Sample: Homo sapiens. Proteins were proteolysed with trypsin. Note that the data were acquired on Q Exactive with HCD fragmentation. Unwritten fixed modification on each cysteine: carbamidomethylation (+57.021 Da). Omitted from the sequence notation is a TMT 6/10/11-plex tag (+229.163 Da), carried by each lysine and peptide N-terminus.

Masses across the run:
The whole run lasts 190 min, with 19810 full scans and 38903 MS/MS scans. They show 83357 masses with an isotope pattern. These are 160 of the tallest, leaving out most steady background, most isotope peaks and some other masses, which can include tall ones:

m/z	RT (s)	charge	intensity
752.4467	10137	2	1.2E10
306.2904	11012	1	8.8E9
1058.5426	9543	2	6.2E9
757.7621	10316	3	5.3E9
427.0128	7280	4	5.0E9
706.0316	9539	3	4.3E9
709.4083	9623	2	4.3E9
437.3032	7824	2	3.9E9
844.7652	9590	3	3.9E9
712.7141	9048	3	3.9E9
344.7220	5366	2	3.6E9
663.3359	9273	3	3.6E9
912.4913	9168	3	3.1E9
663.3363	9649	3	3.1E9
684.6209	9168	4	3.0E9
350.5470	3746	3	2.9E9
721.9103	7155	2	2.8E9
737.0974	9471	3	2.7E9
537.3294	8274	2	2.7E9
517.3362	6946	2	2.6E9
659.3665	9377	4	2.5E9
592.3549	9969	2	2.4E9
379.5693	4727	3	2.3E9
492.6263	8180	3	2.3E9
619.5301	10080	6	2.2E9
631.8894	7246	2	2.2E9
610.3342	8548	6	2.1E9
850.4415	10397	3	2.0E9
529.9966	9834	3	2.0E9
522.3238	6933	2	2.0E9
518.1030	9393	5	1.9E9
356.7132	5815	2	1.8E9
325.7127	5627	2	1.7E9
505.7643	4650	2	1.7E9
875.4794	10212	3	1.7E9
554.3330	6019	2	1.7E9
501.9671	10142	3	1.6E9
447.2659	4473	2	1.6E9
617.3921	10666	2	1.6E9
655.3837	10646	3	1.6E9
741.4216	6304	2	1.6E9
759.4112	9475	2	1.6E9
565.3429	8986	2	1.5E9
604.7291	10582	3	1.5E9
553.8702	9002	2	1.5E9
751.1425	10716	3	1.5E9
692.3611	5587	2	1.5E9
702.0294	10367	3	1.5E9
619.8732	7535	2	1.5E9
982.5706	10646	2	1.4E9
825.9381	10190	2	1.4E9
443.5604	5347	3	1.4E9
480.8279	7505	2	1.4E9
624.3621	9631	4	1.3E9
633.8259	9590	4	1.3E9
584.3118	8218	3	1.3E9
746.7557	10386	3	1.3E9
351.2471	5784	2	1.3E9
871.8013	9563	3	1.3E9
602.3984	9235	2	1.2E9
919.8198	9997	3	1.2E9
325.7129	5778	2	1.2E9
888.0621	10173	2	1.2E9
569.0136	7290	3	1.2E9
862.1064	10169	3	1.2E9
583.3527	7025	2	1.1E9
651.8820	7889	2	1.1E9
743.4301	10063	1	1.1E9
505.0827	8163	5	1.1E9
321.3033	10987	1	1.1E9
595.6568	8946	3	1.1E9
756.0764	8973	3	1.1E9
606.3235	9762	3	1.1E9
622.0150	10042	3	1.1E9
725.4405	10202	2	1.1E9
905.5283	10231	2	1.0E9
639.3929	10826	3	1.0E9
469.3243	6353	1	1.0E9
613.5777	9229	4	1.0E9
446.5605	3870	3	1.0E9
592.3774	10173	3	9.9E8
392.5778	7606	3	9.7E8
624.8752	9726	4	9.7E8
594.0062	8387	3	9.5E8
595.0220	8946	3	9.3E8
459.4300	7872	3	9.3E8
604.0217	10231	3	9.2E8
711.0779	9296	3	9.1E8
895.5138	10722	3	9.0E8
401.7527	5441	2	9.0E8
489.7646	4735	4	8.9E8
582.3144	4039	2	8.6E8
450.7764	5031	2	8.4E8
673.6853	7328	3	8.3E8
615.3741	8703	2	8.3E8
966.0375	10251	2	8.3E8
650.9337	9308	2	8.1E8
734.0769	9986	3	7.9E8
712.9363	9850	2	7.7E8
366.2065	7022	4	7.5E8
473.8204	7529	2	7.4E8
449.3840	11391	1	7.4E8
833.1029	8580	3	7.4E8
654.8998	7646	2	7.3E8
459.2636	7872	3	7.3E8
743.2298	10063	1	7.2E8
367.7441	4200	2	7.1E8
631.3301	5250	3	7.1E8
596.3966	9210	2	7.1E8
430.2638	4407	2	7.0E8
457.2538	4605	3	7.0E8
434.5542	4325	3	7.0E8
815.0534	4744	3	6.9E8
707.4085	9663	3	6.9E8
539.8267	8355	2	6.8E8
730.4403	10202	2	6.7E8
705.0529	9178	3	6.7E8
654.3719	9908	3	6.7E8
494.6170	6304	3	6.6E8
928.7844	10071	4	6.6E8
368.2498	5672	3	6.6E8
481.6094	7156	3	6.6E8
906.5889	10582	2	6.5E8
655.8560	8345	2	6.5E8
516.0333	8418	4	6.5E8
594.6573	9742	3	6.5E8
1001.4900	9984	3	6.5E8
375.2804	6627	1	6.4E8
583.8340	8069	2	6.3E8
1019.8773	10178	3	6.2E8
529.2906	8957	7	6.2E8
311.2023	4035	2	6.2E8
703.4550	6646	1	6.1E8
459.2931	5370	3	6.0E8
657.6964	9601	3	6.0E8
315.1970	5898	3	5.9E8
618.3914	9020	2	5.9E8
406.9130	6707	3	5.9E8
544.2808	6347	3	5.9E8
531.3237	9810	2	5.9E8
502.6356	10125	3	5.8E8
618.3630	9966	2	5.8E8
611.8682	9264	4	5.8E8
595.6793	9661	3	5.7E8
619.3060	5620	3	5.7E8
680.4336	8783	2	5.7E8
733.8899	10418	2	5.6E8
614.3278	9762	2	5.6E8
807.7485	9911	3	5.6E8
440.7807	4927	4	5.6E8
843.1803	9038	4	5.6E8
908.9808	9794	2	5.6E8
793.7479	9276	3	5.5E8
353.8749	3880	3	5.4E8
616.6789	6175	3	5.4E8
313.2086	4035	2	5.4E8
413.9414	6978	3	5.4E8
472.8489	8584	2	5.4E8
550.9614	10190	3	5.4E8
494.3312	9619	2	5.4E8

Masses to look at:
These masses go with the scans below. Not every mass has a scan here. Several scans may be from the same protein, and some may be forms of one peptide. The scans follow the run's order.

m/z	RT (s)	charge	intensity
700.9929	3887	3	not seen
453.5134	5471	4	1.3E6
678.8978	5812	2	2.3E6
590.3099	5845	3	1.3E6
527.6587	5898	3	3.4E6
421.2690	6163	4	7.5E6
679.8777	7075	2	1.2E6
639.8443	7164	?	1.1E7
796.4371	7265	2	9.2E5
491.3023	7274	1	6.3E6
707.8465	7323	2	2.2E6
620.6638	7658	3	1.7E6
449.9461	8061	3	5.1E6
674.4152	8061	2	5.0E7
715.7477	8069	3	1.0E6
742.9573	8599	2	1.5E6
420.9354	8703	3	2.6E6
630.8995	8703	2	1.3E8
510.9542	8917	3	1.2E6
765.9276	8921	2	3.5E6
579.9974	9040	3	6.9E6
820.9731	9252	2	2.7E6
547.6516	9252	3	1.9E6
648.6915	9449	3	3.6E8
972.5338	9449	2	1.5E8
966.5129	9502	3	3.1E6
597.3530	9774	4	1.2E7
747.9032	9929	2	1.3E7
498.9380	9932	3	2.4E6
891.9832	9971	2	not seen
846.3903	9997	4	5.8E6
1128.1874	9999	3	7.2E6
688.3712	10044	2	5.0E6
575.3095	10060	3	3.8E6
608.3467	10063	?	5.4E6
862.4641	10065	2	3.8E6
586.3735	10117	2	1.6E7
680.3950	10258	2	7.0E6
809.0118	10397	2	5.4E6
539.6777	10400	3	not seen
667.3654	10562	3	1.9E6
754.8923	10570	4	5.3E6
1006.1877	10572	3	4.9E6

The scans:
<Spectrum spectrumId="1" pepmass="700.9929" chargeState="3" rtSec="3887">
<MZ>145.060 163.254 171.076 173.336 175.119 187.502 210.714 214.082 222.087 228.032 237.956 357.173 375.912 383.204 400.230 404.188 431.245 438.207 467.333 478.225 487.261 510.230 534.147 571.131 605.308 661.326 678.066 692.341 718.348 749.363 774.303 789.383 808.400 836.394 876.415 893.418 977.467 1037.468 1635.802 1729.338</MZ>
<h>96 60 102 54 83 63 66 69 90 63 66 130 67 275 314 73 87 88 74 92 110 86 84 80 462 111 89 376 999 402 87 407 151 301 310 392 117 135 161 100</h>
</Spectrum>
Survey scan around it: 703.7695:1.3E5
Putative peptide: NSSSSGSGSGSTSAGSSSPGAR
ID confidence: secure
From: Aspartyl/asparaginyl beta-hydroxylase (ASPH, Q12797)
Labelled peaks:
718.348,y(8)
605.308,b(4)
789.383,y(9)
749.363,b(6)
893.418,b(8)
692.341,b(5)
400.230,y(4)
876.415,y(10)
836.394,b(7)
383.204,y(4)-17
808.400,a(7)
1037.468,b(10)
977.467,y(11)
661.326,y(7)
487.261,y(5)
145.060,internal-SG
431.245,b(2)
175.119,y(1)

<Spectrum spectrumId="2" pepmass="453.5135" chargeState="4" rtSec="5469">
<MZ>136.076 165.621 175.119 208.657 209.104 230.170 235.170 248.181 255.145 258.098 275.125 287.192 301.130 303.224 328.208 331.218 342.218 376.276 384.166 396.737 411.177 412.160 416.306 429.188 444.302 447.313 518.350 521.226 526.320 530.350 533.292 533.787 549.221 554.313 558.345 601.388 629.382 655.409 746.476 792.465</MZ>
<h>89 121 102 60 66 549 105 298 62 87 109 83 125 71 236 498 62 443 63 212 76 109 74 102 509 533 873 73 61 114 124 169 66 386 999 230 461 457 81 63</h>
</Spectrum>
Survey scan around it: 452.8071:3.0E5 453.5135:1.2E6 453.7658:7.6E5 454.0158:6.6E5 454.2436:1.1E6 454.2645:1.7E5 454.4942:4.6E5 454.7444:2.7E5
Putative peptide: TLNAVQYHHAAK
ID confidence: secure
From: Purine nucleoside phosphorylase LACC1 (LACC1, Q8IV20)
Labelled peaks:
558.345,b(3)
518.350,y(3)
230.170,cleaved tag
447.313,y(2)
444.302,b(2)
331.218,b(1)
629.382,b(4)
655.409,y(4)
376.276,y(1)
328.208,y(4)^2
601.388,a(4)
396.737,y(5)^2
533.787,y(7)-17^2
301.130,internal-YH
530.350,a(3)
275.125,internal-HH
429.188,internal-QYH
136.076,Y immonium
416.306,a(2)
303.224,a(1)
209.104,internal-HA
792.465,y(5)

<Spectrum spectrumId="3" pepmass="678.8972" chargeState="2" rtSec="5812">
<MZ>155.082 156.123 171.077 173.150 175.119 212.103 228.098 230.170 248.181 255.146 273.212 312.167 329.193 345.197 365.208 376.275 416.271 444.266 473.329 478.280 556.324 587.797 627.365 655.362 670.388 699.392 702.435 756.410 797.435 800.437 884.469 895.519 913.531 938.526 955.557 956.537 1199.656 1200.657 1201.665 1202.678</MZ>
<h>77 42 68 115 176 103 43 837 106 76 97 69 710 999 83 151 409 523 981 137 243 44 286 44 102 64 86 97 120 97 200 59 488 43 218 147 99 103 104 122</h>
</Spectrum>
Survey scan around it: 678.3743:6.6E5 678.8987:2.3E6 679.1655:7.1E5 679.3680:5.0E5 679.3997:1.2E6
Putative peptide: DVPNTQPK
ID confidence: secure
From: Melanoma-associated antigen D1 (MAGED1, Q9Y5V3)
Labelled peaks:
345.197,b(1)
473.329,y(2)
230.170,cleaved tag
444.266,b(2)
913.531,y(6)
416.271,a(2)
627.365,a(4)
884.469,b(6)
376.275,y(1)
212.103,internal-PN
670.388,precursor-17^2
756.410,b(5)
702.435,y(4)
895.519,y(6)-18
655.362,b(4)

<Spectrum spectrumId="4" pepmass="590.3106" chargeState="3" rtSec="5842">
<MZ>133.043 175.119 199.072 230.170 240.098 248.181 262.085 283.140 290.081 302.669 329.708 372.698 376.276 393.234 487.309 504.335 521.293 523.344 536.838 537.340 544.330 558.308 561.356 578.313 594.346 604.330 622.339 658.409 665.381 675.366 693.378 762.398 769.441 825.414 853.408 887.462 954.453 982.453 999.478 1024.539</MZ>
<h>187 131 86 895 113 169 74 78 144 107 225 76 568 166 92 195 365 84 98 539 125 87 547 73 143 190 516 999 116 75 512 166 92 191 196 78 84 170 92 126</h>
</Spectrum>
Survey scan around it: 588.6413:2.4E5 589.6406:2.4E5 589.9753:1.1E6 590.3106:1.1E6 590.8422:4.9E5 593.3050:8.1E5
Putative peptide: YQTACEQPGQK picked at isotope +1
ID confidence: secure
From: Extracellular sulfatase Sulf-1 (SULF1, Q8IWU6)
Labelled peaks:
658.409,y(4)
230.170,cleaved tag
376.276,y(1)
561.356,y(3)
622.339,b(3)
693.378,b(4)
521.293,b(2)
329.708,y(4)^2
853.408,b(5)
504.335,y(2)
825.414,a(5)
604.330,b(3)-18
133.043,C(cam) immonium
982.453,b(6)
393.234,b(1)
290.081,internal-CE
594.346,a(3)
544.330,y(3)-17
665.381,a(4)
769.441,y(5)-17
487.309,y(2)-17
954.453,a(6)
283.140,internal-QPG
675.366,b(4)-18
262.085,internal-CE-28

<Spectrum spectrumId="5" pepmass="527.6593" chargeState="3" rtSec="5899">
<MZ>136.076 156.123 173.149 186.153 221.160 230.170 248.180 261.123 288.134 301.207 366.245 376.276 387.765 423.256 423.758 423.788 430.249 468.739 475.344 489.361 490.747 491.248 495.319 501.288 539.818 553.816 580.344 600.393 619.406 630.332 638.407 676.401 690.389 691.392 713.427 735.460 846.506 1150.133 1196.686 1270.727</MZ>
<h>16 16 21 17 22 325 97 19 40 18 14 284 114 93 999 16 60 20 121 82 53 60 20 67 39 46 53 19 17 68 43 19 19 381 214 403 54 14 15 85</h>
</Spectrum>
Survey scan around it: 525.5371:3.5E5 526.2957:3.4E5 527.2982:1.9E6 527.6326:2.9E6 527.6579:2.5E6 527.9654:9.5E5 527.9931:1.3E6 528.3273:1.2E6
Putative peptide: GKSDPYVK
ID confidence: secure
From: Extended synaptotagmin-1 (ESYT1, Q9BSJ8)
Labelled peaks:
423.758,b(4)^2
735.460,y(4)
230.170,cleaved tag
376.276,y(1)
475.344,y(2)
846.506,b(4)
553.816,b(6)^2
638.407,y(3)
261.123,internal-PY
136.076,Y immonium
366.245,b(3)^2

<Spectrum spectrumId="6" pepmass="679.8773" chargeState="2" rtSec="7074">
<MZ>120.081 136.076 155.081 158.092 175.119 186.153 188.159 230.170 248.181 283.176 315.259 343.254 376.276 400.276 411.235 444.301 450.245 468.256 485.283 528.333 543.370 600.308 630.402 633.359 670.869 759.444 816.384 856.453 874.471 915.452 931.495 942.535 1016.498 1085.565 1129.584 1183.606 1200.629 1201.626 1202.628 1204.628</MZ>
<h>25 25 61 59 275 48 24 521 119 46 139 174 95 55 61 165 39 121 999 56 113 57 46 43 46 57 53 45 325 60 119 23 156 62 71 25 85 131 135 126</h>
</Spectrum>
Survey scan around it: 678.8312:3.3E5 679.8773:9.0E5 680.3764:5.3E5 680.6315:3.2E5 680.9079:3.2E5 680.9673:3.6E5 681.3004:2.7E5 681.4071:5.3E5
Putative peptide: LTVSEDGPGVR
ID confidence: secure
From: Probable RNA polymerase II nuclear localization protein SLC7A6OS (SLC7A6OS, Q96CW6)
Labelled peaks:
485.283,y(5)
230.170,cleaved tag
874.471,b(6)
175.119,y(1)
343.254,b(1)
444.301,b(2)
1016.498,y(10)
315.259,a(1)
468.256,y(5)-17
931.495,b(7)
543.370,b(3)
1085.565,b(9)
155.081,internal-GP
411.235,y(4)-17
915.452,y(9)
158.092,y(1)-17
759.444,b(5)
600.308,y(6)
816.384,y(8)
670.869,precursor-18^2
630.402,b(4)
856.453,b(6)-18

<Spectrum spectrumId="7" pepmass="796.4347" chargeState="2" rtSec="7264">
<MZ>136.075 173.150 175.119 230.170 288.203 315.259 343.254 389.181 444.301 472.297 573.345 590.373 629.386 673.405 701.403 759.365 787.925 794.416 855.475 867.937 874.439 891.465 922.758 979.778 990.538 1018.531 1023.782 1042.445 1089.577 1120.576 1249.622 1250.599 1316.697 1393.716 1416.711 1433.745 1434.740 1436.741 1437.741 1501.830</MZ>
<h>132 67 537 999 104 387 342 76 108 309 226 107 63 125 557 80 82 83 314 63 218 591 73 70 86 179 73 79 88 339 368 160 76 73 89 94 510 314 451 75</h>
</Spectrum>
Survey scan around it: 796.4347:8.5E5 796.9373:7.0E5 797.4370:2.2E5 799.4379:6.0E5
Putative peptide: IQ(deam)TQPGYANTLR
ID confidence: secure
From: Solute carrier family 25 member 3 (SLC25A3, Q00325)
Labelled peaks:
230.170,cleaved tag
891.465,y(8)
701.403,b(4)
175.119,y(1)
315.259,a(1)
1249.622,y(11)
343.254,b(1)
1120.576,y(10)
855.475,b(6)
472.297,b(2)
573.345,b(3)
874.439,y(8)-17
1018.531,b(7)
136.075,Y immonium
673.405,a(4)
444.301,a(2)
288.203,y(2)
1089.577,b(8)
794.416,y(7)
787.925,precursor-17^2
389.181,internal-PGYA

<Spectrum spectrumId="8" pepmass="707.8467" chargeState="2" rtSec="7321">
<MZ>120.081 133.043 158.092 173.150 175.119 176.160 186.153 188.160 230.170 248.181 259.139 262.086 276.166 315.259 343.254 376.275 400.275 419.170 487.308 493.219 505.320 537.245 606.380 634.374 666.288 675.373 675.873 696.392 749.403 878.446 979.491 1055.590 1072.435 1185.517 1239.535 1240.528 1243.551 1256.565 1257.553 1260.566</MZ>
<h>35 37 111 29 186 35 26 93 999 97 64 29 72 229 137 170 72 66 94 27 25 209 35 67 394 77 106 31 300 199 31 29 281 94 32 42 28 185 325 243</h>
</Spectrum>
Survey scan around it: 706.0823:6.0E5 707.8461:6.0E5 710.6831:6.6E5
Putative peptide: IGSFDETCTR
ID confidence: secure
From: 3-phosphoinositide-dependent protein kinase 1 (PDPK1, O15530) (or a close relative)
Labelled peaks:
230.170,cleaved tag
666.288,y(5)
749.403,b(5)
1072.435,y(9)
315.259,a(1)
537.245,y(4)
878.446,b(6)
175.119,y(1)
343.254,b(1)
158.092,y(1)-17
487.308,b(3)
400.275,b(2)
276.166,y(2)
634.374,b(4)
419.170,y(3)-17
259.139,y(2)-17
133.043,C(cam) immonium
606.380,a(4)
120.081,F immonium
979.491,b(7)
262.086,internal-TC

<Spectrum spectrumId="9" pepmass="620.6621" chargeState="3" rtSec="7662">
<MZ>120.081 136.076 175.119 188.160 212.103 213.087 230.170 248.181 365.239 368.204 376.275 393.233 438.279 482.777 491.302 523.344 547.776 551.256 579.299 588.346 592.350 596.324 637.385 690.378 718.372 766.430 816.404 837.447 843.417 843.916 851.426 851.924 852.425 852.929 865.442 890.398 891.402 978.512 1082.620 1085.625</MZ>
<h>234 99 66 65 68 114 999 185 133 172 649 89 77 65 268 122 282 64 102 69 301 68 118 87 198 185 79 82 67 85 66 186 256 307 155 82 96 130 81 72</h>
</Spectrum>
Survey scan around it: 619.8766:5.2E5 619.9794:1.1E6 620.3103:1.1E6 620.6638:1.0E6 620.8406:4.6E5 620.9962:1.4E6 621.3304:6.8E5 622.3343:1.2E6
Putative peptide: YGERFPDENFK
ID confidence: secure
From: Peptidyl-prolyl cis-trans isomerase B (PPIB, P23284)
Labelled peaks:
230.170,cleaved tag
376.275,y(1)
547.776,b(7)^2
120.081,F immonium
718.372,b(4)-17
766.430,y(4)
368.204,b(4)^2
865.442,b(5)-17
365.239,a(1)
978.512,y(6)
523.344,y(2)
637.385,y(3)
213.087,internal-PD
579.299,b(3)
136.076,Y immonium
393.233,b(1)

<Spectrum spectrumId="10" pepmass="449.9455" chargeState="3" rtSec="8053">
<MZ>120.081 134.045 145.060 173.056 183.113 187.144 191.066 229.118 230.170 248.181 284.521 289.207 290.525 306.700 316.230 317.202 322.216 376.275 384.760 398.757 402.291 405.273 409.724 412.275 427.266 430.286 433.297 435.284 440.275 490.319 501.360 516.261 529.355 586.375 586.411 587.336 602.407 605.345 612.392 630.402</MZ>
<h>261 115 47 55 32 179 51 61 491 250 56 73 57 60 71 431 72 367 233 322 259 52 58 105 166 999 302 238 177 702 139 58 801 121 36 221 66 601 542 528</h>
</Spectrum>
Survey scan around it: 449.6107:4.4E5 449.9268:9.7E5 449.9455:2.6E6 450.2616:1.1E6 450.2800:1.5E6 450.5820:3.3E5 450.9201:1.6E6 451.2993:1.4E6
Putative peptide: SIVTLDGGK
ID confidence: secure
From: Fatty acid-binding protein, heart (FABP3, P05413)
Labelled peaks:
430.286,b(2)
529.355,b(3)
490.319,y(3)
605.345,y(4)
612.392,b(4)-18
630.402,b(4)
230.170,cleaved tag
317.202,b(1)
376.275,y(1)
433.297,y(2)
402.291,a(2)
587.336,y(4)-18
501.360,a(3)
412.275,b(2)-18
289.207,a(1)
602.407,a(4)
229.118,internal-LD
173.056,internal-DG
145.060,internal-DG-28

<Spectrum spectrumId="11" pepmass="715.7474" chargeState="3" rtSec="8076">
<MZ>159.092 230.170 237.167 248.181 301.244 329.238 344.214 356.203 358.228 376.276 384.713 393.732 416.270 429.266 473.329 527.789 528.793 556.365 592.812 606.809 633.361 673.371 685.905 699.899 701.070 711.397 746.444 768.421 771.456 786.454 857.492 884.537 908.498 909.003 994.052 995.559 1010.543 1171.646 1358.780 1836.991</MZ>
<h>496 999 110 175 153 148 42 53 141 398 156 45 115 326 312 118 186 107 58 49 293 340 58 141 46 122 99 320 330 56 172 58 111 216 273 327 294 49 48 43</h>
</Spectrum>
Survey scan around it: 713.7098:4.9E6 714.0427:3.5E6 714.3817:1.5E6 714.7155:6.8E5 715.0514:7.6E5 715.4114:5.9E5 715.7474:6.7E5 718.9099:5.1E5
Putative peptide: VSAGEIAVTGAGRLPCK picked at isotope +1
ID confidence: secure
From: Protein mono-ADP-ribosyltransferase PARP9 (PARP9, Q8IXQ6)
Labelled peaks:
230.170,cleaved tag
376.276,y(1)
673.371,b(5)
633.361,y(3)
909.003,y(16)^2 iso1
857.492,b(7)
301.244,a(1)
329.238,b(1)
699.899,b(13)^2
416.270,b(2)
908.498,y(16)^2
746.444,y(4)
786.454,b(6)
1171.646,y(9)-17
1358.780,y(11)

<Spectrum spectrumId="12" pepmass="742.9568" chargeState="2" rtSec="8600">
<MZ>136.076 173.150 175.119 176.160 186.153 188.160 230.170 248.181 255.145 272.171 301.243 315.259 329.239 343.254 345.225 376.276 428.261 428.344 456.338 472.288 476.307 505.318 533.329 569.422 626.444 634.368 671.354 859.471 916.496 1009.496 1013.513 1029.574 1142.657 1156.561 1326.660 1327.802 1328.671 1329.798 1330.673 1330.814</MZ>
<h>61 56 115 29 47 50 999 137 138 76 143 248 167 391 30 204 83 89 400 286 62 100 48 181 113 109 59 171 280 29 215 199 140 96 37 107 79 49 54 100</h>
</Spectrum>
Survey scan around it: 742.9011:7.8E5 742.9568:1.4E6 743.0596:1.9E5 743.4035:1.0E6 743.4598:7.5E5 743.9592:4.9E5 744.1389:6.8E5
Putative peptide: LILGPQEEK
ID confidence: secure
From: Centromere protein C (CENPC, Q03188)
Labelled peaks:
230.170,cleaved tag
456.338,b(2)
343.254,b(1)
916.496,y(6)
315.259,a(1)
376.276,y(1)
1029.574,y(7)
569.422,b(3)
859.471,y(5)
1142.657,y(8)
626.444,b(4)
505.318,y(2)
428.344,a(2)
Probable co-eluting peptide: VFGTYTDVTPR, charge 2, m/z 742.90; its peaks: y(1) 175.119, y(2) 272.171, y(4) 472.288, b(2) 476.307, b(3) 533.329, y(9) 1009.496, b(7) 1013.513, y(10) 1156.561

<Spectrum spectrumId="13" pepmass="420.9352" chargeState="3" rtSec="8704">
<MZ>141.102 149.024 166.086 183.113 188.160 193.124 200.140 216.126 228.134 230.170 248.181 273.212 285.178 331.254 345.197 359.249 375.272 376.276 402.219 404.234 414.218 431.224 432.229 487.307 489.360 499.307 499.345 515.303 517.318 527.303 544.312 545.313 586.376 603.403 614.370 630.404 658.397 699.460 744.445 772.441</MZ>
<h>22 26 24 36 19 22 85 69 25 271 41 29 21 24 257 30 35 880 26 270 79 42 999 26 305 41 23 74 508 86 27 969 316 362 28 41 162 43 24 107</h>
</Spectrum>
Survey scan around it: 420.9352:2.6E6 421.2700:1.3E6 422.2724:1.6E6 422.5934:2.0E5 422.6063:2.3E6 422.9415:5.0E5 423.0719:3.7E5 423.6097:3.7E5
Putative peptide: DSLINLK
ID confidence: secure
From: CDGSH iron-sulfur domain-containing protein 2 (CISD2, Q8N5K1)
Labelled peaks:
432.229,b(2)
545.313,b(3)
376.276,y(1)
517.318,a(3)
603.403,y(3)
586.376,y(3)-17
489.360,y(2)
230.170,cleaved tag
404.234,a(2)
345.197,b(1)
658.397,b(4)
772.441,b(5)
527.303,b(3)-18
200.140,internal-IN-28
414.218,b(2)-18
699.460,y(4)-17
630.404,a(4)
359.249,y(1)-17
228.134,internal-IN
744.445,a(5)

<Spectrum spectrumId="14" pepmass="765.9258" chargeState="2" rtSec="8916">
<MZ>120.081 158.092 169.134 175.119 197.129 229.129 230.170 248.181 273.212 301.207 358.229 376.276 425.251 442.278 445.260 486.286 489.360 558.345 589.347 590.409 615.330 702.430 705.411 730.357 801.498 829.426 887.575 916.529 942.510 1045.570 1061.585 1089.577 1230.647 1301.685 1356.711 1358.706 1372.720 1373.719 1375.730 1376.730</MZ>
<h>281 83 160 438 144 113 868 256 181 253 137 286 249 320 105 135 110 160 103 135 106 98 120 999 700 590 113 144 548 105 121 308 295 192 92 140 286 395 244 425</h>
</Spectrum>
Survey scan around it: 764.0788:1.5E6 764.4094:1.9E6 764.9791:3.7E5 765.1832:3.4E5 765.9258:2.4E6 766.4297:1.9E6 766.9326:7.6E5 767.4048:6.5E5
Putative peptide: AGQEDVLFPVAR
ID confidence: secure
From: Alanine--tRNA ligase, mitochondrial (AARS2, Q5JTZ9)
Labelled peaks:
730.357,b(5)
230.170,cleaved tag
801.498,y(7)
829.426,b(6)
942.510,b(7)
175.119,y(1)
442.278,y(4)
1089.577,b(8)
1230.647,y(11)
120.081,F immonium
301.207,b(1)
425.251,y(4)-17
273.212,a(1)
169.134,internal-PV-28
916.529,y(8)
197.129,internal-PV
358.229,b(2)
486.286,b(3)
1061.585,a(8)
229.129,y(2)-17
615.330,b(4)
1045.570,y(9)
589.347,y(5)
702.430,y(6)
158.092,y(1)-17
Probable co-eluting peptide: SQIFSTASDNQPTVTIK, charge 3, m/z 765.76; its peaks: y(1) 376.276, b(2) 445.260, y(2) 489.360, b(3) 558.345, y(3) 590.409, b(4) 705.411, y(6) 887.575

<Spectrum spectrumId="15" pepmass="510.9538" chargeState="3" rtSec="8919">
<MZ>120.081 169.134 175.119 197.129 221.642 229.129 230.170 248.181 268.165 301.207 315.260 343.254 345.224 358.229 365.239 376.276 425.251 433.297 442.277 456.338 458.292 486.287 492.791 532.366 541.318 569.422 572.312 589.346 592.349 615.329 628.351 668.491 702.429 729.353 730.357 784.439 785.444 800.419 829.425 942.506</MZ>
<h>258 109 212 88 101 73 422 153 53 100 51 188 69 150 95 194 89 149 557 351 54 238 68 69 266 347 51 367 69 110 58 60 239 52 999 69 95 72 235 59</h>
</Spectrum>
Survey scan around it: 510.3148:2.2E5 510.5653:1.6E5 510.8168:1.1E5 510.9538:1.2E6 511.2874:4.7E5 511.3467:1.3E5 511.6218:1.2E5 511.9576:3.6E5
Same neutral mass as scan 14, in a different charge state and at about the same time. Recurring here: that scan's b(4), b(5), b(6), b(7), y(1), y(4), y(5) and y(6).
Putative peptide: AGQEDVLFPVAR
ID confidence: secure
From: Alanine--tRNA ligase, mitochondrial (AARS2, Q5JTZ9)
Labelled peaks:
730.357,b(5)
442.277,y(4)
230.170,cleaved tag
589.346,y(5)
120.081,F immonium
702.429,y(6)
486.287,b(3)
829.425,b(6)
175.119,y(1)
358.229,b(2)
615.329,b(4)
169.134,internal-PV-28
221.642,y(4)^2
301.207,b(1)
425.251,y(4)-17
197.129,internal-PV
229.129,y(2)-17
345.224,y(3)
942.506,b(7)
458.292,a(3)
268.165,internal-PVA

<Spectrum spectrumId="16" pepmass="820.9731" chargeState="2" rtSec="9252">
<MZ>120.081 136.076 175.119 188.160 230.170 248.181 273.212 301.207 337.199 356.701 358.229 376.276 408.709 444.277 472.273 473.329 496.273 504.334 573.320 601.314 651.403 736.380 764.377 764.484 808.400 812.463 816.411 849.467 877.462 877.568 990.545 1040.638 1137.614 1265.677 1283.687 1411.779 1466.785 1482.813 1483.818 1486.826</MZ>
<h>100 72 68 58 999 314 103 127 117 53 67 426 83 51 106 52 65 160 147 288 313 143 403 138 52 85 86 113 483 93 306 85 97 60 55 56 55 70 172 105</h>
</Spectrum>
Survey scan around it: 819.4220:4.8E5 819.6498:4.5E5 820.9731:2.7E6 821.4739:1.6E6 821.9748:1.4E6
Putative peptide: AGNEYLIFQK
ID confidence: secure
From: 3-phosphoinositide-dependent protein kinase 1 (PDPK1, O15530) (or a close relative)
Labelled peaks:
230.170,cleaved tag
877.462,b(6)
376.276,y(1)
764.377,b(5)
651.403,y(3)
990.545,b(7)
601.314,b(4)
504.334,y(2)
573.320,a(4)
736.380,a(5)
764.484,y(4)
301.207,b(1)
849.467,a(6)
472.273,b(3)
273.212,a(1)
120.081,F immonium
1137.614,b(8)
877.568,y(5)
812.463,precursor-17^2
1040.638,y(6)
136.076,Y immonium
358.229,b(2)
1265.677,b(9)
444.277,a(3)

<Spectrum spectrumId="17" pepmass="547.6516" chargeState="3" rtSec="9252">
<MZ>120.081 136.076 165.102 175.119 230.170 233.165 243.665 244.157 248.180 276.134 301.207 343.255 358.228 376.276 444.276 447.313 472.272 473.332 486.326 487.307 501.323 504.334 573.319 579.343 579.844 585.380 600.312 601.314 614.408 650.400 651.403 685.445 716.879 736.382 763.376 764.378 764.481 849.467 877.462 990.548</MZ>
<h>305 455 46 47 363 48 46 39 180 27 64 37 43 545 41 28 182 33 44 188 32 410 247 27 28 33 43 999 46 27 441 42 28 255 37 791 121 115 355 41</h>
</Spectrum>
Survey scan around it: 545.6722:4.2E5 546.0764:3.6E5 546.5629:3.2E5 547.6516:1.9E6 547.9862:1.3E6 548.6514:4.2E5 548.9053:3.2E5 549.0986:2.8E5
Same neutral mass as scan 16, in a different charge state and at about the same time. Recurring here: scan 16's b(4), b(5), b(6), b(7), y(1), y(2), y(3) and y(4).
Putative peptide: AGNEYLIFQK
ID confidence: secure
From: 3-phosphoinositide-dependent protein kinase 1 (PDPK1, O15530) (or a close relative)
Labelled peaks:
601.314,b(4)
764.378,b(5)
376.276,y(1)
136.076,Y immonium
651.403,y(3)
504.334,y(2)
230.170,cleaved tag
877.462,b(6)
120.081,F immonium
736.382,a(5)
573.319,a(4)
487.307,y(2)-17
472.272,b(3)
764.481,y(4)
849.467,a(6)
301.207,b(1)
486.326,y(2)-18
358.228,b(2)
444.276,a(3)
990.548,b(7)
244.157,y(2)-17^2
276.134,internal-FQ

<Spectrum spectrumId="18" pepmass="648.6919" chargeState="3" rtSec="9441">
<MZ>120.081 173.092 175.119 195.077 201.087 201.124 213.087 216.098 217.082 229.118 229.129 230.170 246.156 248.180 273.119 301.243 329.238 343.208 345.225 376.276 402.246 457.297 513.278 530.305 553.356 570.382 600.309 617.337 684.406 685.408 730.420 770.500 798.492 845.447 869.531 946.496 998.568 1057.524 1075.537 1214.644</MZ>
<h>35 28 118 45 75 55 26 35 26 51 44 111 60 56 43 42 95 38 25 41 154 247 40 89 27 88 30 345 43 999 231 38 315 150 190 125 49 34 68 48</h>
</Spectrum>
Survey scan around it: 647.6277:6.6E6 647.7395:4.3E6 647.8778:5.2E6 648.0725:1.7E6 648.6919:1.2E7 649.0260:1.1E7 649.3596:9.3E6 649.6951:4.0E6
Putative peptide: VQLDLAETDLSQGVAR
ID confidence: secure
From: Extended synaptotagmin-1 (ESYT1, Q9BSJ8)
Labelled peaks:
685.408,b(4)
617.337,y(6)
798.492,b(5)
457.297,b(2)
730.420,y(7)
869.531,b(6)
402.246,y(4)
845.447,y(8)
946.496,y(9)
175.119,y(1)
230.170,cleaved tag
329.238,b(1)
530.305,y(5)
570.382,b(3)
201.087,internal-AE
1075.537,y(10)
246.156,y(2)
201.124,internal-LS
229.118,internal-LD
998.568,b(7)
1214.644,b(9)
229.129,y(2)-17
273.119,internal-SQG
301.243,a(1)
513.278,y(5)-17
770.500,a(5)
216.098,internal-SQ
1057.524,y(10)-18
600.309,y(6)-17
173.092,internal-AE-28
553.356,b(3)-17
217.082,internal-TD
345.225,y(3)

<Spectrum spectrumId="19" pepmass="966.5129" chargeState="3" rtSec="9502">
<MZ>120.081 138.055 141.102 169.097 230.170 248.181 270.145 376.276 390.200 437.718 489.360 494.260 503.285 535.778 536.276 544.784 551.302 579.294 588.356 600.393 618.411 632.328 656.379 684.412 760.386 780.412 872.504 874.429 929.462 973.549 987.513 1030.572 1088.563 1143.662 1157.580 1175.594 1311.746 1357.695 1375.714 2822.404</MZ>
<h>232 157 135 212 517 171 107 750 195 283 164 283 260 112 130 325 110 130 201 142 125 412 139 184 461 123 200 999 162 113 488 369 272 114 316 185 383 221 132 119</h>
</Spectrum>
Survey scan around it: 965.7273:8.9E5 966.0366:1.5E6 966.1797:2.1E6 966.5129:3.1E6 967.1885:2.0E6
Putative peptide: CIEQNITSISFPALGTGNM(ox)EIK
ID confidence: secure
From: Protein mono-ADP-ribosyltransferase PARP9 (PARP9, Q8IXQ6)
Labelled peaks:
874.429,b(5)
376.276,y(1)
230.170,cleaved tag
987.513,b(6)
760.386,b(4)
632.328,b(3)
1311.746,y(11)-64
1030.572,y(8)-64
1157.580,b(8)-18
1088.563,b(7)
503.285,b(2)
120.081,F immonium
1357.695,b(10)-18
169.097,internal-PA
872.504,y(6)-64
390.200,b(1)
1175.594,b(8)
489.360,y(2)
600.393,y(3)-18
141.102,internal-PA-28
1375.714,b(10)
1143.662,y(9)-64
973.549,y(7)-64

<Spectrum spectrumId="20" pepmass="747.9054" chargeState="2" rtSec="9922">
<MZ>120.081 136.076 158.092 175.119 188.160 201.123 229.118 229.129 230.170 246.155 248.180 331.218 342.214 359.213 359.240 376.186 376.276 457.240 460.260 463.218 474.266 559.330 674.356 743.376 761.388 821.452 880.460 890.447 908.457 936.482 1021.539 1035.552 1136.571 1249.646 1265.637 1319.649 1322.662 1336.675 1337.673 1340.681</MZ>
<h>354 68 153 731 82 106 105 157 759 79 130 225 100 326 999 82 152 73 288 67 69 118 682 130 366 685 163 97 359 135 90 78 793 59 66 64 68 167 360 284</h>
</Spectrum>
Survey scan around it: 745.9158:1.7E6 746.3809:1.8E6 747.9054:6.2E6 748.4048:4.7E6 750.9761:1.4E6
Putative peptide: ETVDSFLDLAR
ID confidence: secure
From: Neutral amino acid transporter A (SLC1A4, P43007)
Labelled peaks:
359.240,y(3)
1136.571,b(8)
230.170,cleaved tag
175.119,y(1)
821.452,y(7)
674.356,b(4)
761.388,b(5)
908.457,b(6)
120.081,F immonium
359.213,b(1)
460.260,b(2)
331.218,a(1)
880.460,a(6)
229.129,y(2)-17
158.092,y(1)-17
936.482,y(8)
743.376,b(5)-18
559.330,b(3)
201.123,internal-TV
229.118,internal-LD
342.214,y(3)-17
890.447,b(6)-18
1021.539,b(7)
376.186,internal-FLD
246.155,y(2)
1035.552,y(9)
457.240,y(4)-17
474.266,y(4)
463.218,internal-DSFL
1249.646,b(9)

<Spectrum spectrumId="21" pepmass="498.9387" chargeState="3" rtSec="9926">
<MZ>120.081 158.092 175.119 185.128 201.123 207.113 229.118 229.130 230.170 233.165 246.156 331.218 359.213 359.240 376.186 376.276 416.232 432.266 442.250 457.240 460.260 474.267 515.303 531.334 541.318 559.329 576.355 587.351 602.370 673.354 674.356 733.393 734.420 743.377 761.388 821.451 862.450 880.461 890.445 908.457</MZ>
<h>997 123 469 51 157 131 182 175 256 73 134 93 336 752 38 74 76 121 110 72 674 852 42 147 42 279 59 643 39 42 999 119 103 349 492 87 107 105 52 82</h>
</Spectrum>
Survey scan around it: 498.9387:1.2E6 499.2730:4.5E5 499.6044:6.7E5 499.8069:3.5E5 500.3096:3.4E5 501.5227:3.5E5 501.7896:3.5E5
The same neutral mass as scan 20, at another charge and at about the same time. Shared peaks include that scan's b(4), b(5), b(6), y(1), y(2), y(3), y(4) and y(7).
Putative peptide: ETVDSFLDLAR
ID confidence: secure
From: Neutral amino acid transporter A (SLC1A4, P43007)
Labelled peaks:
674.356,b(4)
120.081,F immonium
474.267,y(4)
359.240,y(3)
460.260,b(2)
587.351,y(5)
761.388,b(5)
175.119,y(1)
743.377,b(5)-18
359.213,b(1)
559.329,b(3)
230.170,cleaved tag
229.118,internal-LD
229.130,y(2)-17
201.123,internal-TV
531.334,a(3)
246.156,y(2)
158.092,y(1)-17
432.266,a(2)
733.393,a(5)
442.250,b(2)-18
880.461,a(6)
734.420,y(6)
331.218,a(1)
821.451,y(7)
908.457,b(6)
457.240,y(4)-17
890.445,b(6)-18
185.128,internal-LA
541.318,b(3)-18
376.186,internal-FLD

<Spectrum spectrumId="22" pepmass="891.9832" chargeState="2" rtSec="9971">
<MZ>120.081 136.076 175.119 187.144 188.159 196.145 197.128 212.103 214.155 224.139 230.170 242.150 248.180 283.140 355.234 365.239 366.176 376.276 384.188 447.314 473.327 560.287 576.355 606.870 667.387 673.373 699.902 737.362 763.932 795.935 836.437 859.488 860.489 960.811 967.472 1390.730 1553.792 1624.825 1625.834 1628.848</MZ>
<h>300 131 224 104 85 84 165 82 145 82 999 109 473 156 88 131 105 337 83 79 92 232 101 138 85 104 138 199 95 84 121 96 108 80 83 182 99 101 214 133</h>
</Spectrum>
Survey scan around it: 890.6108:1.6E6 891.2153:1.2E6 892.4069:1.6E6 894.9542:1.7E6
Putative peptide: YSQEVMQSLSILR
ID confidence: probable
From: OTU domain-containing protein 7B (OTUD7B, Q6GQQ9)
Labelled peaks:
230.170,cleaved tag
175.119,y(1)
737.362,b(4)
1390.730,y(12)
365.239,a(1)
136.076,Y immonium
836.437,b(5)
967.472,b(6)

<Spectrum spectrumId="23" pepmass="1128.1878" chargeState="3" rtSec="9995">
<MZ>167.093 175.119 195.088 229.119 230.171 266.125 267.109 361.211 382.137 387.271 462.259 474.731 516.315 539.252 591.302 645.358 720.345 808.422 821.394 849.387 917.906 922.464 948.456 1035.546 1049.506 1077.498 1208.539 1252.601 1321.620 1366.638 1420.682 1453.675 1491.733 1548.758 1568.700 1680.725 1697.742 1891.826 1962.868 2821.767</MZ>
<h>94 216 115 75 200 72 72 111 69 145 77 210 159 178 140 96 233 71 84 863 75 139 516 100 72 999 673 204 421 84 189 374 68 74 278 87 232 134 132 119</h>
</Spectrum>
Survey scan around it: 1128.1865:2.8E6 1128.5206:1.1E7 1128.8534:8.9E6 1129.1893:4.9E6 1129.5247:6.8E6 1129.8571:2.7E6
Putative peptide: MTEEEVEMLVAGHEDSNGCINYEELVR
ID confidence: secure
From: a variant or close relative of Myosin light polypeptide 6 (MYL6, P60660)
Labelled peaks:
1077.498,b(7)
849.387,b(5)
1208.539,b(8)
948.456,b(6)
1321.620,b(9)
1453.675,y(12)
1568.700,y(13)
720.345,b(4)
1697.742,y(14)
175.119,y(1)
1252.601,y(10)
230.171,cleaved tag
1420.682,b(10)
516.315,y(4)
387.271,y(3)
591.302,b(3)
922.464,y(7)
1891.826,y(16)
1962.868,y(17)
195.088,internal-GH
361.211,b(1)
1035.546,y(8)
645.358,y(5)
167.093,internal-GH-28
1680.725,y(14)-17
821.394,a(5)
1366.638,y(11)
462.259,b(2)
229.119,internal-EV
917.906,y(15)^2
1548.758,b(12)
1049.506,a(7)
267.109,internal-HE
266.125,internal-AGH
808.422,y(6)
382.137,internal-HED
1491.733,b(11)

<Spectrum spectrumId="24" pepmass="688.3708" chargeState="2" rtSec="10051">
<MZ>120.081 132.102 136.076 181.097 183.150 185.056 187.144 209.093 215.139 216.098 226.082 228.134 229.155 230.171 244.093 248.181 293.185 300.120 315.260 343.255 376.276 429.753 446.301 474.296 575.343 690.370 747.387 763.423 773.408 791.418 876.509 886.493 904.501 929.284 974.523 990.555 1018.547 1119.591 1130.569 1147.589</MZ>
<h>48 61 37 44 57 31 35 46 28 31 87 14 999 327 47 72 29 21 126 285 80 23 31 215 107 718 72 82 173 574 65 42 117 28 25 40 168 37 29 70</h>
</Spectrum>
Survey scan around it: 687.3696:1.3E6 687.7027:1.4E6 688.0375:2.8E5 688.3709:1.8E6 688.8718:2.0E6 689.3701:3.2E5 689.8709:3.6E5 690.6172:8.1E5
Putative peptide: LMTDTINEPI
ID confidence: secure
From: Asparagine--tRNA ligase, cytoplasmic (NARS1, O43776)
Labelled peaks:
229.155,y(2)
690.370,b(4)
791.418,b(5)
230.171,cleaved tag
343.255,b(1)
474.296,b(2)
773.408,b(5)-18
1018.547,b(7)
315.260,a(1)
904.501,b(6)
575.343,b(3)
226.082,internal-NE-18
763.423,a(5)
1147.589,b(8)
876.509,a(6)
132.102,y(1)
244.093,internal-NE
886.493,b(6)-18
990.555,a(7)
1119.591,a(8)
187.144,internal-TI-28
446.301,a(2)
216.098,internal-NE-28
1130.569,b(8)-17
215.139,internal-TI
228.134,internal-IN

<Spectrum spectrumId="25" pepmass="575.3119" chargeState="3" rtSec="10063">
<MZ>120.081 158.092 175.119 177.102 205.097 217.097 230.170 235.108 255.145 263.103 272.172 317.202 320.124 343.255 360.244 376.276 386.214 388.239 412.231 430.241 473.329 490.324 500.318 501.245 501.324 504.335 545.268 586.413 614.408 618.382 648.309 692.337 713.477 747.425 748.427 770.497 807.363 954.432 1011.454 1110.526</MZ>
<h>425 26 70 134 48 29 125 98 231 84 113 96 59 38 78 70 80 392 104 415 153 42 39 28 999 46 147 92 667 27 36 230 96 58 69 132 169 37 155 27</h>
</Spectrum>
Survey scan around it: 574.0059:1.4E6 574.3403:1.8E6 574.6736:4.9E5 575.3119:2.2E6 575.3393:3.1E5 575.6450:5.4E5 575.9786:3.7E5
Putative peptide: SALIVGFDFDGTPR
ID confidence: secure
From: Proteasome subunit alpha type-7 (PSMA7, O14818)
Labelled peaks:
501.324,b(3)
614.408,b(4)
120.081,F immonium
430.241,y(4)
388.239,b(2)
255.145,y(2)-17
692.337,y(6)
807.363,y(7)
1011.454,y(9)
473.329,a(3)
545.268,y(5)
177.102,internal-GF-28
770.497,b(6)
230.170,cleaved tag
272.172,y(2)
412.231,y(4)-18
235.108,internal-FD-28
317.202,b(1)
713.477,b(5)
586.413,a(4)
263.103,internal-FD
360.244,a(2)
175.119,y(1)
320.124,internal-GFD
205.097,internal-GF
954.432,y(8)
1110.526,y(10)
158.092,y(1)-17

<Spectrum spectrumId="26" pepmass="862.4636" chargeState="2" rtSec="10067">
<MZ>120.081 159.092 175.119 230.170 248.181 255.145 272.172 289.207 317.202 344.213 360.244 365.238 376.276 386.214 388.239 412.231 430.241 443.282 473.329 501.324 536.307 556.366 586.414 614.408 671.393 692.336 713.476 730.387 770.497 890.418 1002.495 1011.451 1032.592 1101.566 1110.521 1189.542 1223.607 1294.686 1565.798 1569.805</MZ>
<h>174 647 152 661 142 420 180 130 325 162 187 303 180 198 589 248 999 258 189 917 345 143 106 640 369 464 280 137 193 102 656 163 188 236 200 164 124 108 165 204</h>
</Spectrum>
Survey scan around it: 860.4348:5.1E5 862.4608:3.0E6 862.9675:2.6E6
Same neutral mass as scan 25, at another charge and at about the same time. Shared peaks include scan 25's b(5), b(6), y(1), y(2), y(4), y(6), y(9) and y(10).
Putative peptide: SALIVGFDFDGTPR
ID confidence: secure
From: Proteasome subunit alpha type-7 (PSMA7, O14818)
Labelled peaks:
430.241,y(4)
501.324,b(3)
230.170,cleaved tag
614.408,b(4)
388.239,b(2)
692.336,y(6)
255.145,y(2)-17
317.202,b(1)
713.476,b(5)
412.231,y(4)-18
1110.521,y(10)
770.497,b(6)
473.329,a(3)
1032.592,b(8)
360.244,a(2)
272.172,y(2)
120.081,F immonium
1011.451,y(9)
175.119,y(1)
289.207,a(1)
1223.607,y(11)
1294.686,b(10)
586.414,a(4)

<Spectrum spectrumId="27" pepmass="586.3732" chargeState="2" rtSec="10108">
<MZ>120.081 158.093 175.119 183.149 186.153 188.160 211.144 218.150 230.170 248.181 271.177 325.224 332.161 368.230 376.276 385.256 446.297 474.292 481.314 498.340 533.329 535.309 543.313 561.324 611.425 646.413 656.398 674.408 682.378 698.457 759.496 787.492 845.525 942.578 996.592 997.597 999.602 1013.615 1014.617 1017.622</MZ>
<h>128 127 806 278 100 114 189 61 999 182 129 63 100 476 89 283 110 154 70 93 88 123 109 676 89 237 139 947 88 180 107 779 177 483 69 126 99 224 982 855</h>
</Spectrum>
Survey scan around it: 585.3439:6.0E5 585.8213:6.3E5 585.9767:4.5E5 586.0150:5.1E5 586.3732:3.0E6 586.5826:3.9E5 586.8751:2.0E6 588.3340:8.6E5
Putative peptide: PFSLLPLR
ID confidence: secure
From: Antiviral innate immune response effector IFIT1 (IFIT1, P09914)
Labelled peaks:
230.170,cleaved tag
674.408,b(4)
175.119,y(1)
787.492,b(5)
561.324,b(3)
368.230,y(3)-17
385.256,y(3)
183.149,internal-LP-28
646.413,a(4)
211.144,internal-LP
698.457,y(6)
845.525,y(7)
474.292,b(2)
656.398,b(4)-18
271.177,y(2)-17
120.081,F immonium
158.093,y(1)-17
446.297,a(2)
543.313,b(3)-18
759.496,a(5)
498.340,y(4)
611.425,y(5)
533.329,a(3)
481.314,y(4)-17

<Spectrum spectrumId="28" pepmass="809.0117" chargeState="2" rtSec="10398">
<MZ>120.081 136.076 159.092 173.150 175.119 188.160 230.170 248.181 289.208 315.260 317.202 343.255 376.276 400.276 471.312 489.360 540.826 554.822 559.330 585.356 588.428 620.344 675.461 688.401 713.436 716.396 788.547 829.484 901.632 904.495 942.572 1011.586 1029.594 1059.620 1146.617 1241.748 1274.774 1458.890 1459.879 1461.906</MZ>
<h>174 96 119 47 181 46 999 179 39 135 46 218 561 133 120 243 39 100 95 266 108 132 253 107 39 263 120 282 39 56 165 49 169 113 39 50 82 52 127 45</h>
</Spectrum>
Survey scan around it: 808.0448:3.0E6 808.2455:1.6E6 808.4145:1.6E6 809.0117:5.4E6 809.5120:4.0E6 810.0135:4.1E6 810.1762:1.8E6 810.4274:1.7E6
Putative peptide: LGANMLISVLK
ID confidence: secure
From: Methionyl-tRNA formyltransferase, mitochondrial (MTFMT, Q96DP5)
Labelled peaks:
230.170,cleaved tag
376.276,y(1)
829.484,b(6)
585.356,b(4)
716.396,b(5)
675.461,y(4)
489.360,y(2)
343.255,b(1)
1029.594,b(8)
942.572,b(7)
315.260,a(1)
400.276,b(2)
788.547,y(5)
471.312,b(3)
588.428,y(3)
688.401,a(5)
1274.774,y(10)
1241.748,b(10)
1011.586,b(8)-18
901.632,y(6)

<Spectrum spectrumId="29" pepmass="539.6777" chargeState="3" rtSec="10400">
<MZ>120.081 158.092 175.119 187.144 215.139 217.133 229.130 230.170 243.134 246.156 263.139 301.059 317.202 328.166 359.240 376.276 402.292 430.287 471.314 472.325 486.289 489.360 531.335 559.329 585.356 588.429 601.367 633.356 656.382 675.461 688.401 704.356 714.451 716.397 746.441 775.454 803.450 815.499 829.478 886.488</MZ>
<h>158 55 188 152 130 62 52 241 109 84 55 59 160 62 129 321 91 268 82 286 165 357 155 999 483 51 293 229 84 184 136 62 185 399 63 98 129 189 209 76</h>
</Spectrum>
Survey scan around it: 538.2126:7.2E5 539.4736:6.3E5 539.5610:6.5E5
Same neutral mass as scan 28, at another charge and at about the same time. The peaks in common include scan 28's b(3), b(4), b(5), b(6), y(1), y(2), y(3) and y(4).
Putative peptide: LGANMLISVLK
ID confidence: secure
From: Methionyl-tRNA formyltransferase, mitochondrial (MTFMT, Q96DP5)
Labelled peaks:
585.356,b(4)
716.397,b(5)
489.360,y(2)
376.276,y(1)
230.170,cleaved tag
829.478,b(6)
675.461,y(4)
688.401,a(5)
471.314,b(3)
588.429,y(3)

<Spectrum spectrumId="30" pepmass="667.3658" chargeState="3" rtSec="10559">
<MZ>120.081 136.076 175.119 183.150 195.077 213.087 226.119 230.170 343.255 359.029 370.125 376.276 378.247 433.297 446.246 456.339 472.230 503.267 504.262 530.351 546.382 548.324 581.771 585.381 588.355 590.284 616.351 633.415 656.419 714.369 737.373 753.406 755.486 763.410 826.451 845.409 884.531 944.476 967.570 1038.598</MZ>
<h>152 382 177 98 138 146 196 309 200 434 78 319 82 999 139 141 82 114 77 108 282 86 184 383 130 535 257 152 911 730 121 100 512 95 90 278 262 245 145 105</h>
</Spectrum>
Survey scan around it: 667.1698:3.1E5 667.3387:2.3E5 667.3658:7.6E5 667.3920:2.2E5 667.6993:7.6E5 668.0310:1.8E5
Putative peptide: LIEAVETAVMPQWQR
ID confidence: secure
From: Alanine--tRNA ligase, mitochondrial (AARS2, Q5JTZ9)
Labelled peaks:
656.419,b(4)
714.369,y(5)
755.486,b(5)
585.381,b(3)
230.170,cleaved tag
845.409,y(6)
884.531,b(6)
944.476,y(7)
343.255,b(1)
226.119,internal-PQ
175.119,y(1)
967.570,b(7)-18
456.339,b(2)
1038.598,b(8)-18
472.230,y(3)-17

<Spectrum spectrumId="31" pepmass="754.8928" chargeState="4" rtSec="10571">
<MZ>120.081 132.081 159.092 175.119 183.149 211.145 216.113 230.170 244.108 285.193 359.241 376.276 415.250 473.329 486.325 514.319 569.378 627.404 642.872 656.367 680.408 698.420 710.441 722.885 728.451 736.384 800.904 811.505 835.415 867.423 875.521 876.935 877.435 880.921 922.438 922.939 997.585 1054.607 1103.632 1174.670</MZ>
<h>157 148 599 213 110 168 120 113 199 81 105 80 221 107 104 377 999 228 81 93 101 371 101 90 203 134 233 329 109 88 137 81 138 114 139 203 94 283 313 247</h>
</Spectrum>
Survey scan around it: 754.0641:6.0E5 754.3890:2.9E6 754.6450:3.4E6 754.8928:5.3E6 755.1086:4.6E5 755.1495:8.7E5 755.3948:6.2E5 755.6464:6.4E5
Putative peptide: GQVITFLDAHCECTVGWLEPLLAR picked at isotope +2
ID confidence: secure
From: Polypeptide N-acetylgalactosaminyltransferase 1 (GALNT1, Q10472)
Labelled peaks:
569.378,y(5)
159.092,W immonium
514.319,b(3)
698.420,y(6)
811.505,y(7)
1103.632,b(8)
1054.607,y(9)
1174.670,b(9)
800.904,b(12)^2
627.404,b(4)
415.250,b(2)
175.119,y(1)
728.451,b(5)
922.939,b(14)-17^2
244.108,internal-GW
211.145,internal-PL
120.081,F immonium
922.438,b(14)-18^2
875.521,b(6)
736.384,b(11)^2
216.113,internal-GW-28
880.921,b(13)^2
230.170,cleaved tag
183.149,internal-PL-28
359.241,y(3)
486.325,a(3)
710.441,b(5)-18
680.408,y(6)-18
997.585,y(8)
656.367,b(10)^2
285.193,y(5)^2

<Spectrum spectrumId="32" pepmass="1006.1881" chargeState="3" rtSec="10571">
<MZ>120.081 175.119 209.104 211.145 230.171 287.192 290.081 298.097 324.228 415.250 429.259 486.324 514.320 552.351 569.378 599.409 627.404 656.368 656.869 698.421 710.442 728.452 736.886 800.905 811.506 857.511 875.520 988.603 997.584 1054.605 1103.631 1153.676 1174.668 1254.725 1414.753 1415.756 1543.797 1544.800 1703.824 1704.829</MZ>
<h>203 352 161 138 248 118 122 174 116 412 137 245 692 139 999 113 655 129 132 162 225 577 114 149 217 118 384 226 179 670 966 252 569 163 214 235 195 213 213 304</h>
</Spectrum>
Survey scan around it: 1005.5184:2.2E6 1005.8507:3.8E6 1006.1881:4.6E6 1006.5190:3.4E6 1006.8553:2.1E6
Putative peptide: GQVITFLDAHCECTVGWLEPLLAR picked at isotope +2
ID confidence: secure
From: Polypeptide N-acetylgalactosaminyltransferase 1 (GALNT1, Q10472)
Labelled peaks:
569.378,y(5)
1103.631,b(8)
514.320,b(3)
1054.605,y(9)
627.404,b(4)
728.452,b(5)
1174.668,b(9)
415.250,b(2)
875.520,b(6)
175.119,y(1)
1704.829,y(14) iso1
1153.676,y(10)
230.171,cleaved tag
486.324,a(3)
1415.756,y(12) iso1
988.603,b(7)
710.442,b(5)-18
811.506,y(7)
1414.753,y(12)
1544.800,y(13) iso1
1703.824,y(14)
120.081,F immonium
1543.797,y(13)
997.584,y(8)
298.097,internal-HC
1254.725,y(11)
698.421,y(6)
209.104,internal-AH
800.905,b(12)^2
552.351,y(5)-17
211.145,internal-PL
656.869,b(10)^2 iso1
656.368,b(10)^2
290.081,internal-CE
287.192,b(1)
857.511,b(6)-18
324.228,internal-PLL
599.409,a(4)

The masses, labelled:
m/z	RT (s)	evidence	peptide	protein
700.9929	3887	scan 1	NSSSSGSGSGSTSAGSSSPGAR	ASPH
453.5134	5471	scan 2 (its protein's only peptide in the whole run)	TLNAVQYHHAAK	LACC1 (rests on one peptide)
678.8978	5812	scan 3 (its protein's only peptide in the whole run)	DVPNTQPK	MAGED1 (rests on one peptide)
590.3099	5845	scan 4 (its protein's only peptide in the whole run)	YQTACEQPGQK picked at isotope +1	SULF1 (rests on one peptide)
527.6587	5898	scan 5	GKSDPYVK	ESYT1
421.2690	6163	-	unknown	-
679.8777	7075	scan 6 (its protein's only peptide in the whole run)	LTVSEDGPGVR	SLC7A6OS (rests on one peptide)
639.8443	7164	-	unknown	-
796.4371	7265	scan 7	IQ(deam)TQPGYANTLR	SLC25A3
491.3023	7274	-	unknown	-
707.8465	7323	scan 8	IGSFDETCTR	PDPK1 (or a close relative)
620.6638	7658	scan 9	YGERFPDENFK	PPIB
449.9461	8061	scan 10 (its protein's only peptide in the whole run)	SIVTLDGGK	FABP3 (rests on one peptide)
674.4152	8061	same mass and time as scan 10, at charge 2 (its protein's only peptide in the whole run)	SIVTLDGGK	FABP3 (rests on one peptide)
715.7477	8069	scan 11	VSAGEIAVTGAGRLPCK picked at isotope +1	PARP9
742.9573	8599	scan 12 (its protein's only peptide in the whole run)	LILGPQEEK	CENPC (rests on one peptide)
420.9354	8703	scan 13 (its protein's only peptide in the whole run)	DSLINLK	CISD2 (rests on one peptide)
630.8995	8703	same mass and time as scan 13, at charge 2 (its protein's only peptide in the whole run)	DSLINLK	CISD2 (rests on one peptide)
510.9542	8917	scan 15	AGQEDVLFPVAR	AARS2
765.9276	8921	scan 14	AGQEDVLFPVAR	AARS2
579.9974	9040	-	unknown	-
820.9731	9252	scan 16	AGNEYLIFQK	PDPK1 (or a close relative)
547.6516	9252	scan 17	AGNEYLIFQK	PDPK1 (or a close relative)
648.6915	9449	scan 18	VQLDLAETDLSQGVAR	ESYT1
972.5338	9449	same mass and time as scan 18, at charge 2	VQLDLAETDLSQGVAR	ESYT1
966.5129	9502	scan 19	CIEQNITSISFPALGTGNM(ox)EIK	PARP9
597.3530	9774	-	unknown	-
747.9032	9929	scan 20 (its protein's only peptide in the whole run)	ETVDSFLDLAR	SLC1A4 (rests on one peptide)
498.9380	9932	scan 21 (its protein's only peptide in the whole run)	ETVDSFLDLAR	SLC1A4 (rests on one peptide)
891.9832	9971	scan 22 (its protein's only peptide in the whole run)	YSQEVMQSLSILR	OTUD7B (rests on one peptide)
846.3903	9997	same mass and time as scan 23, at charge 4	MTEEEVEMLVAGHEDSNGCINYEELVR	a variant or close relative of MYL6
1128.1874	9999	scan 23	MTEEEVEMLVAGHEDSNGCINYEELVR	a variant or close relative of MYL6
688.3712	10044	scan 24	LMTDTINEPI	NARS1
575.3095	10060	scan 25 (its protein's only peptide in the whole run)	SALIVGFDFDGTPR	PSMA7 (rests on one peptide)
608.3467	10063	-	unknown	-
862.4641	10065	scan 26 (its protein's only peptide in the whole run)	SALIVGFDFDGTPR	PSMA7 (rests on one peptide)
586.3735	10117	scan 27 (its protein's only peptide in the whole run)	PFSLLPLR	IFIT1 (rests on one peptide)
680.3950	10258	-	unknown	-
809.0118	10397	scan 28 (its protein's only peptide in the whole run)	LGANMLISVLK	MTFMT (rests on one peptide)
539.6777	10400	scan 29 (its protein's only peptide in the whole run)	LGANMLISVLK	MTFMT (rests on one peptide)
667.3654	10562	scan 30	LIEAVETAVMPQWQR	AARS2
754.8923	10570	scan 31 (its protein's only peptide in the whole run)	GQVITFLDAHCECTVGWLEPLLAR picked at isotope +2	GALNT1 (rests on one peptide)
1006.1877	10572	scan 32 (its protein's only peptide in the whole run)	GQVITFLDAHCECTVGWLEPLLAR picked at isotope +2	GALNT1 (rests on one peptide)

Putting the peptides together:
- Scans 5 and 18: 2 peptides of Extended synaptotagmin-1 (ESYT1, Q9BSJ8). These scans cover residues 672-679 and 1076-1091 of its 1104 residues.
- Scans 8, 16 and 17: 2 peptides of 3-phosphoinositide-dependent protein kinase 1 (PDPK1, O15530). These scans cover residues 174-183 and 284-293 of its 556 residues. Each could also come from a close relative.
- Scans 11 and 19: 2 peptides of Protein mono-ADP-ribosyltransferase PARP9 (PARP9, Q8IXQ6). These scans cover residues 175-191 and 417-438 of its 854 residues.
- Scans 14, 15 and 30: 2 peptides of Alanine--tRNA ligase, mitochondrial (AARS2, Q5JTZ9). These scans cover residues 581-592 and 827-841 of its 985 residues.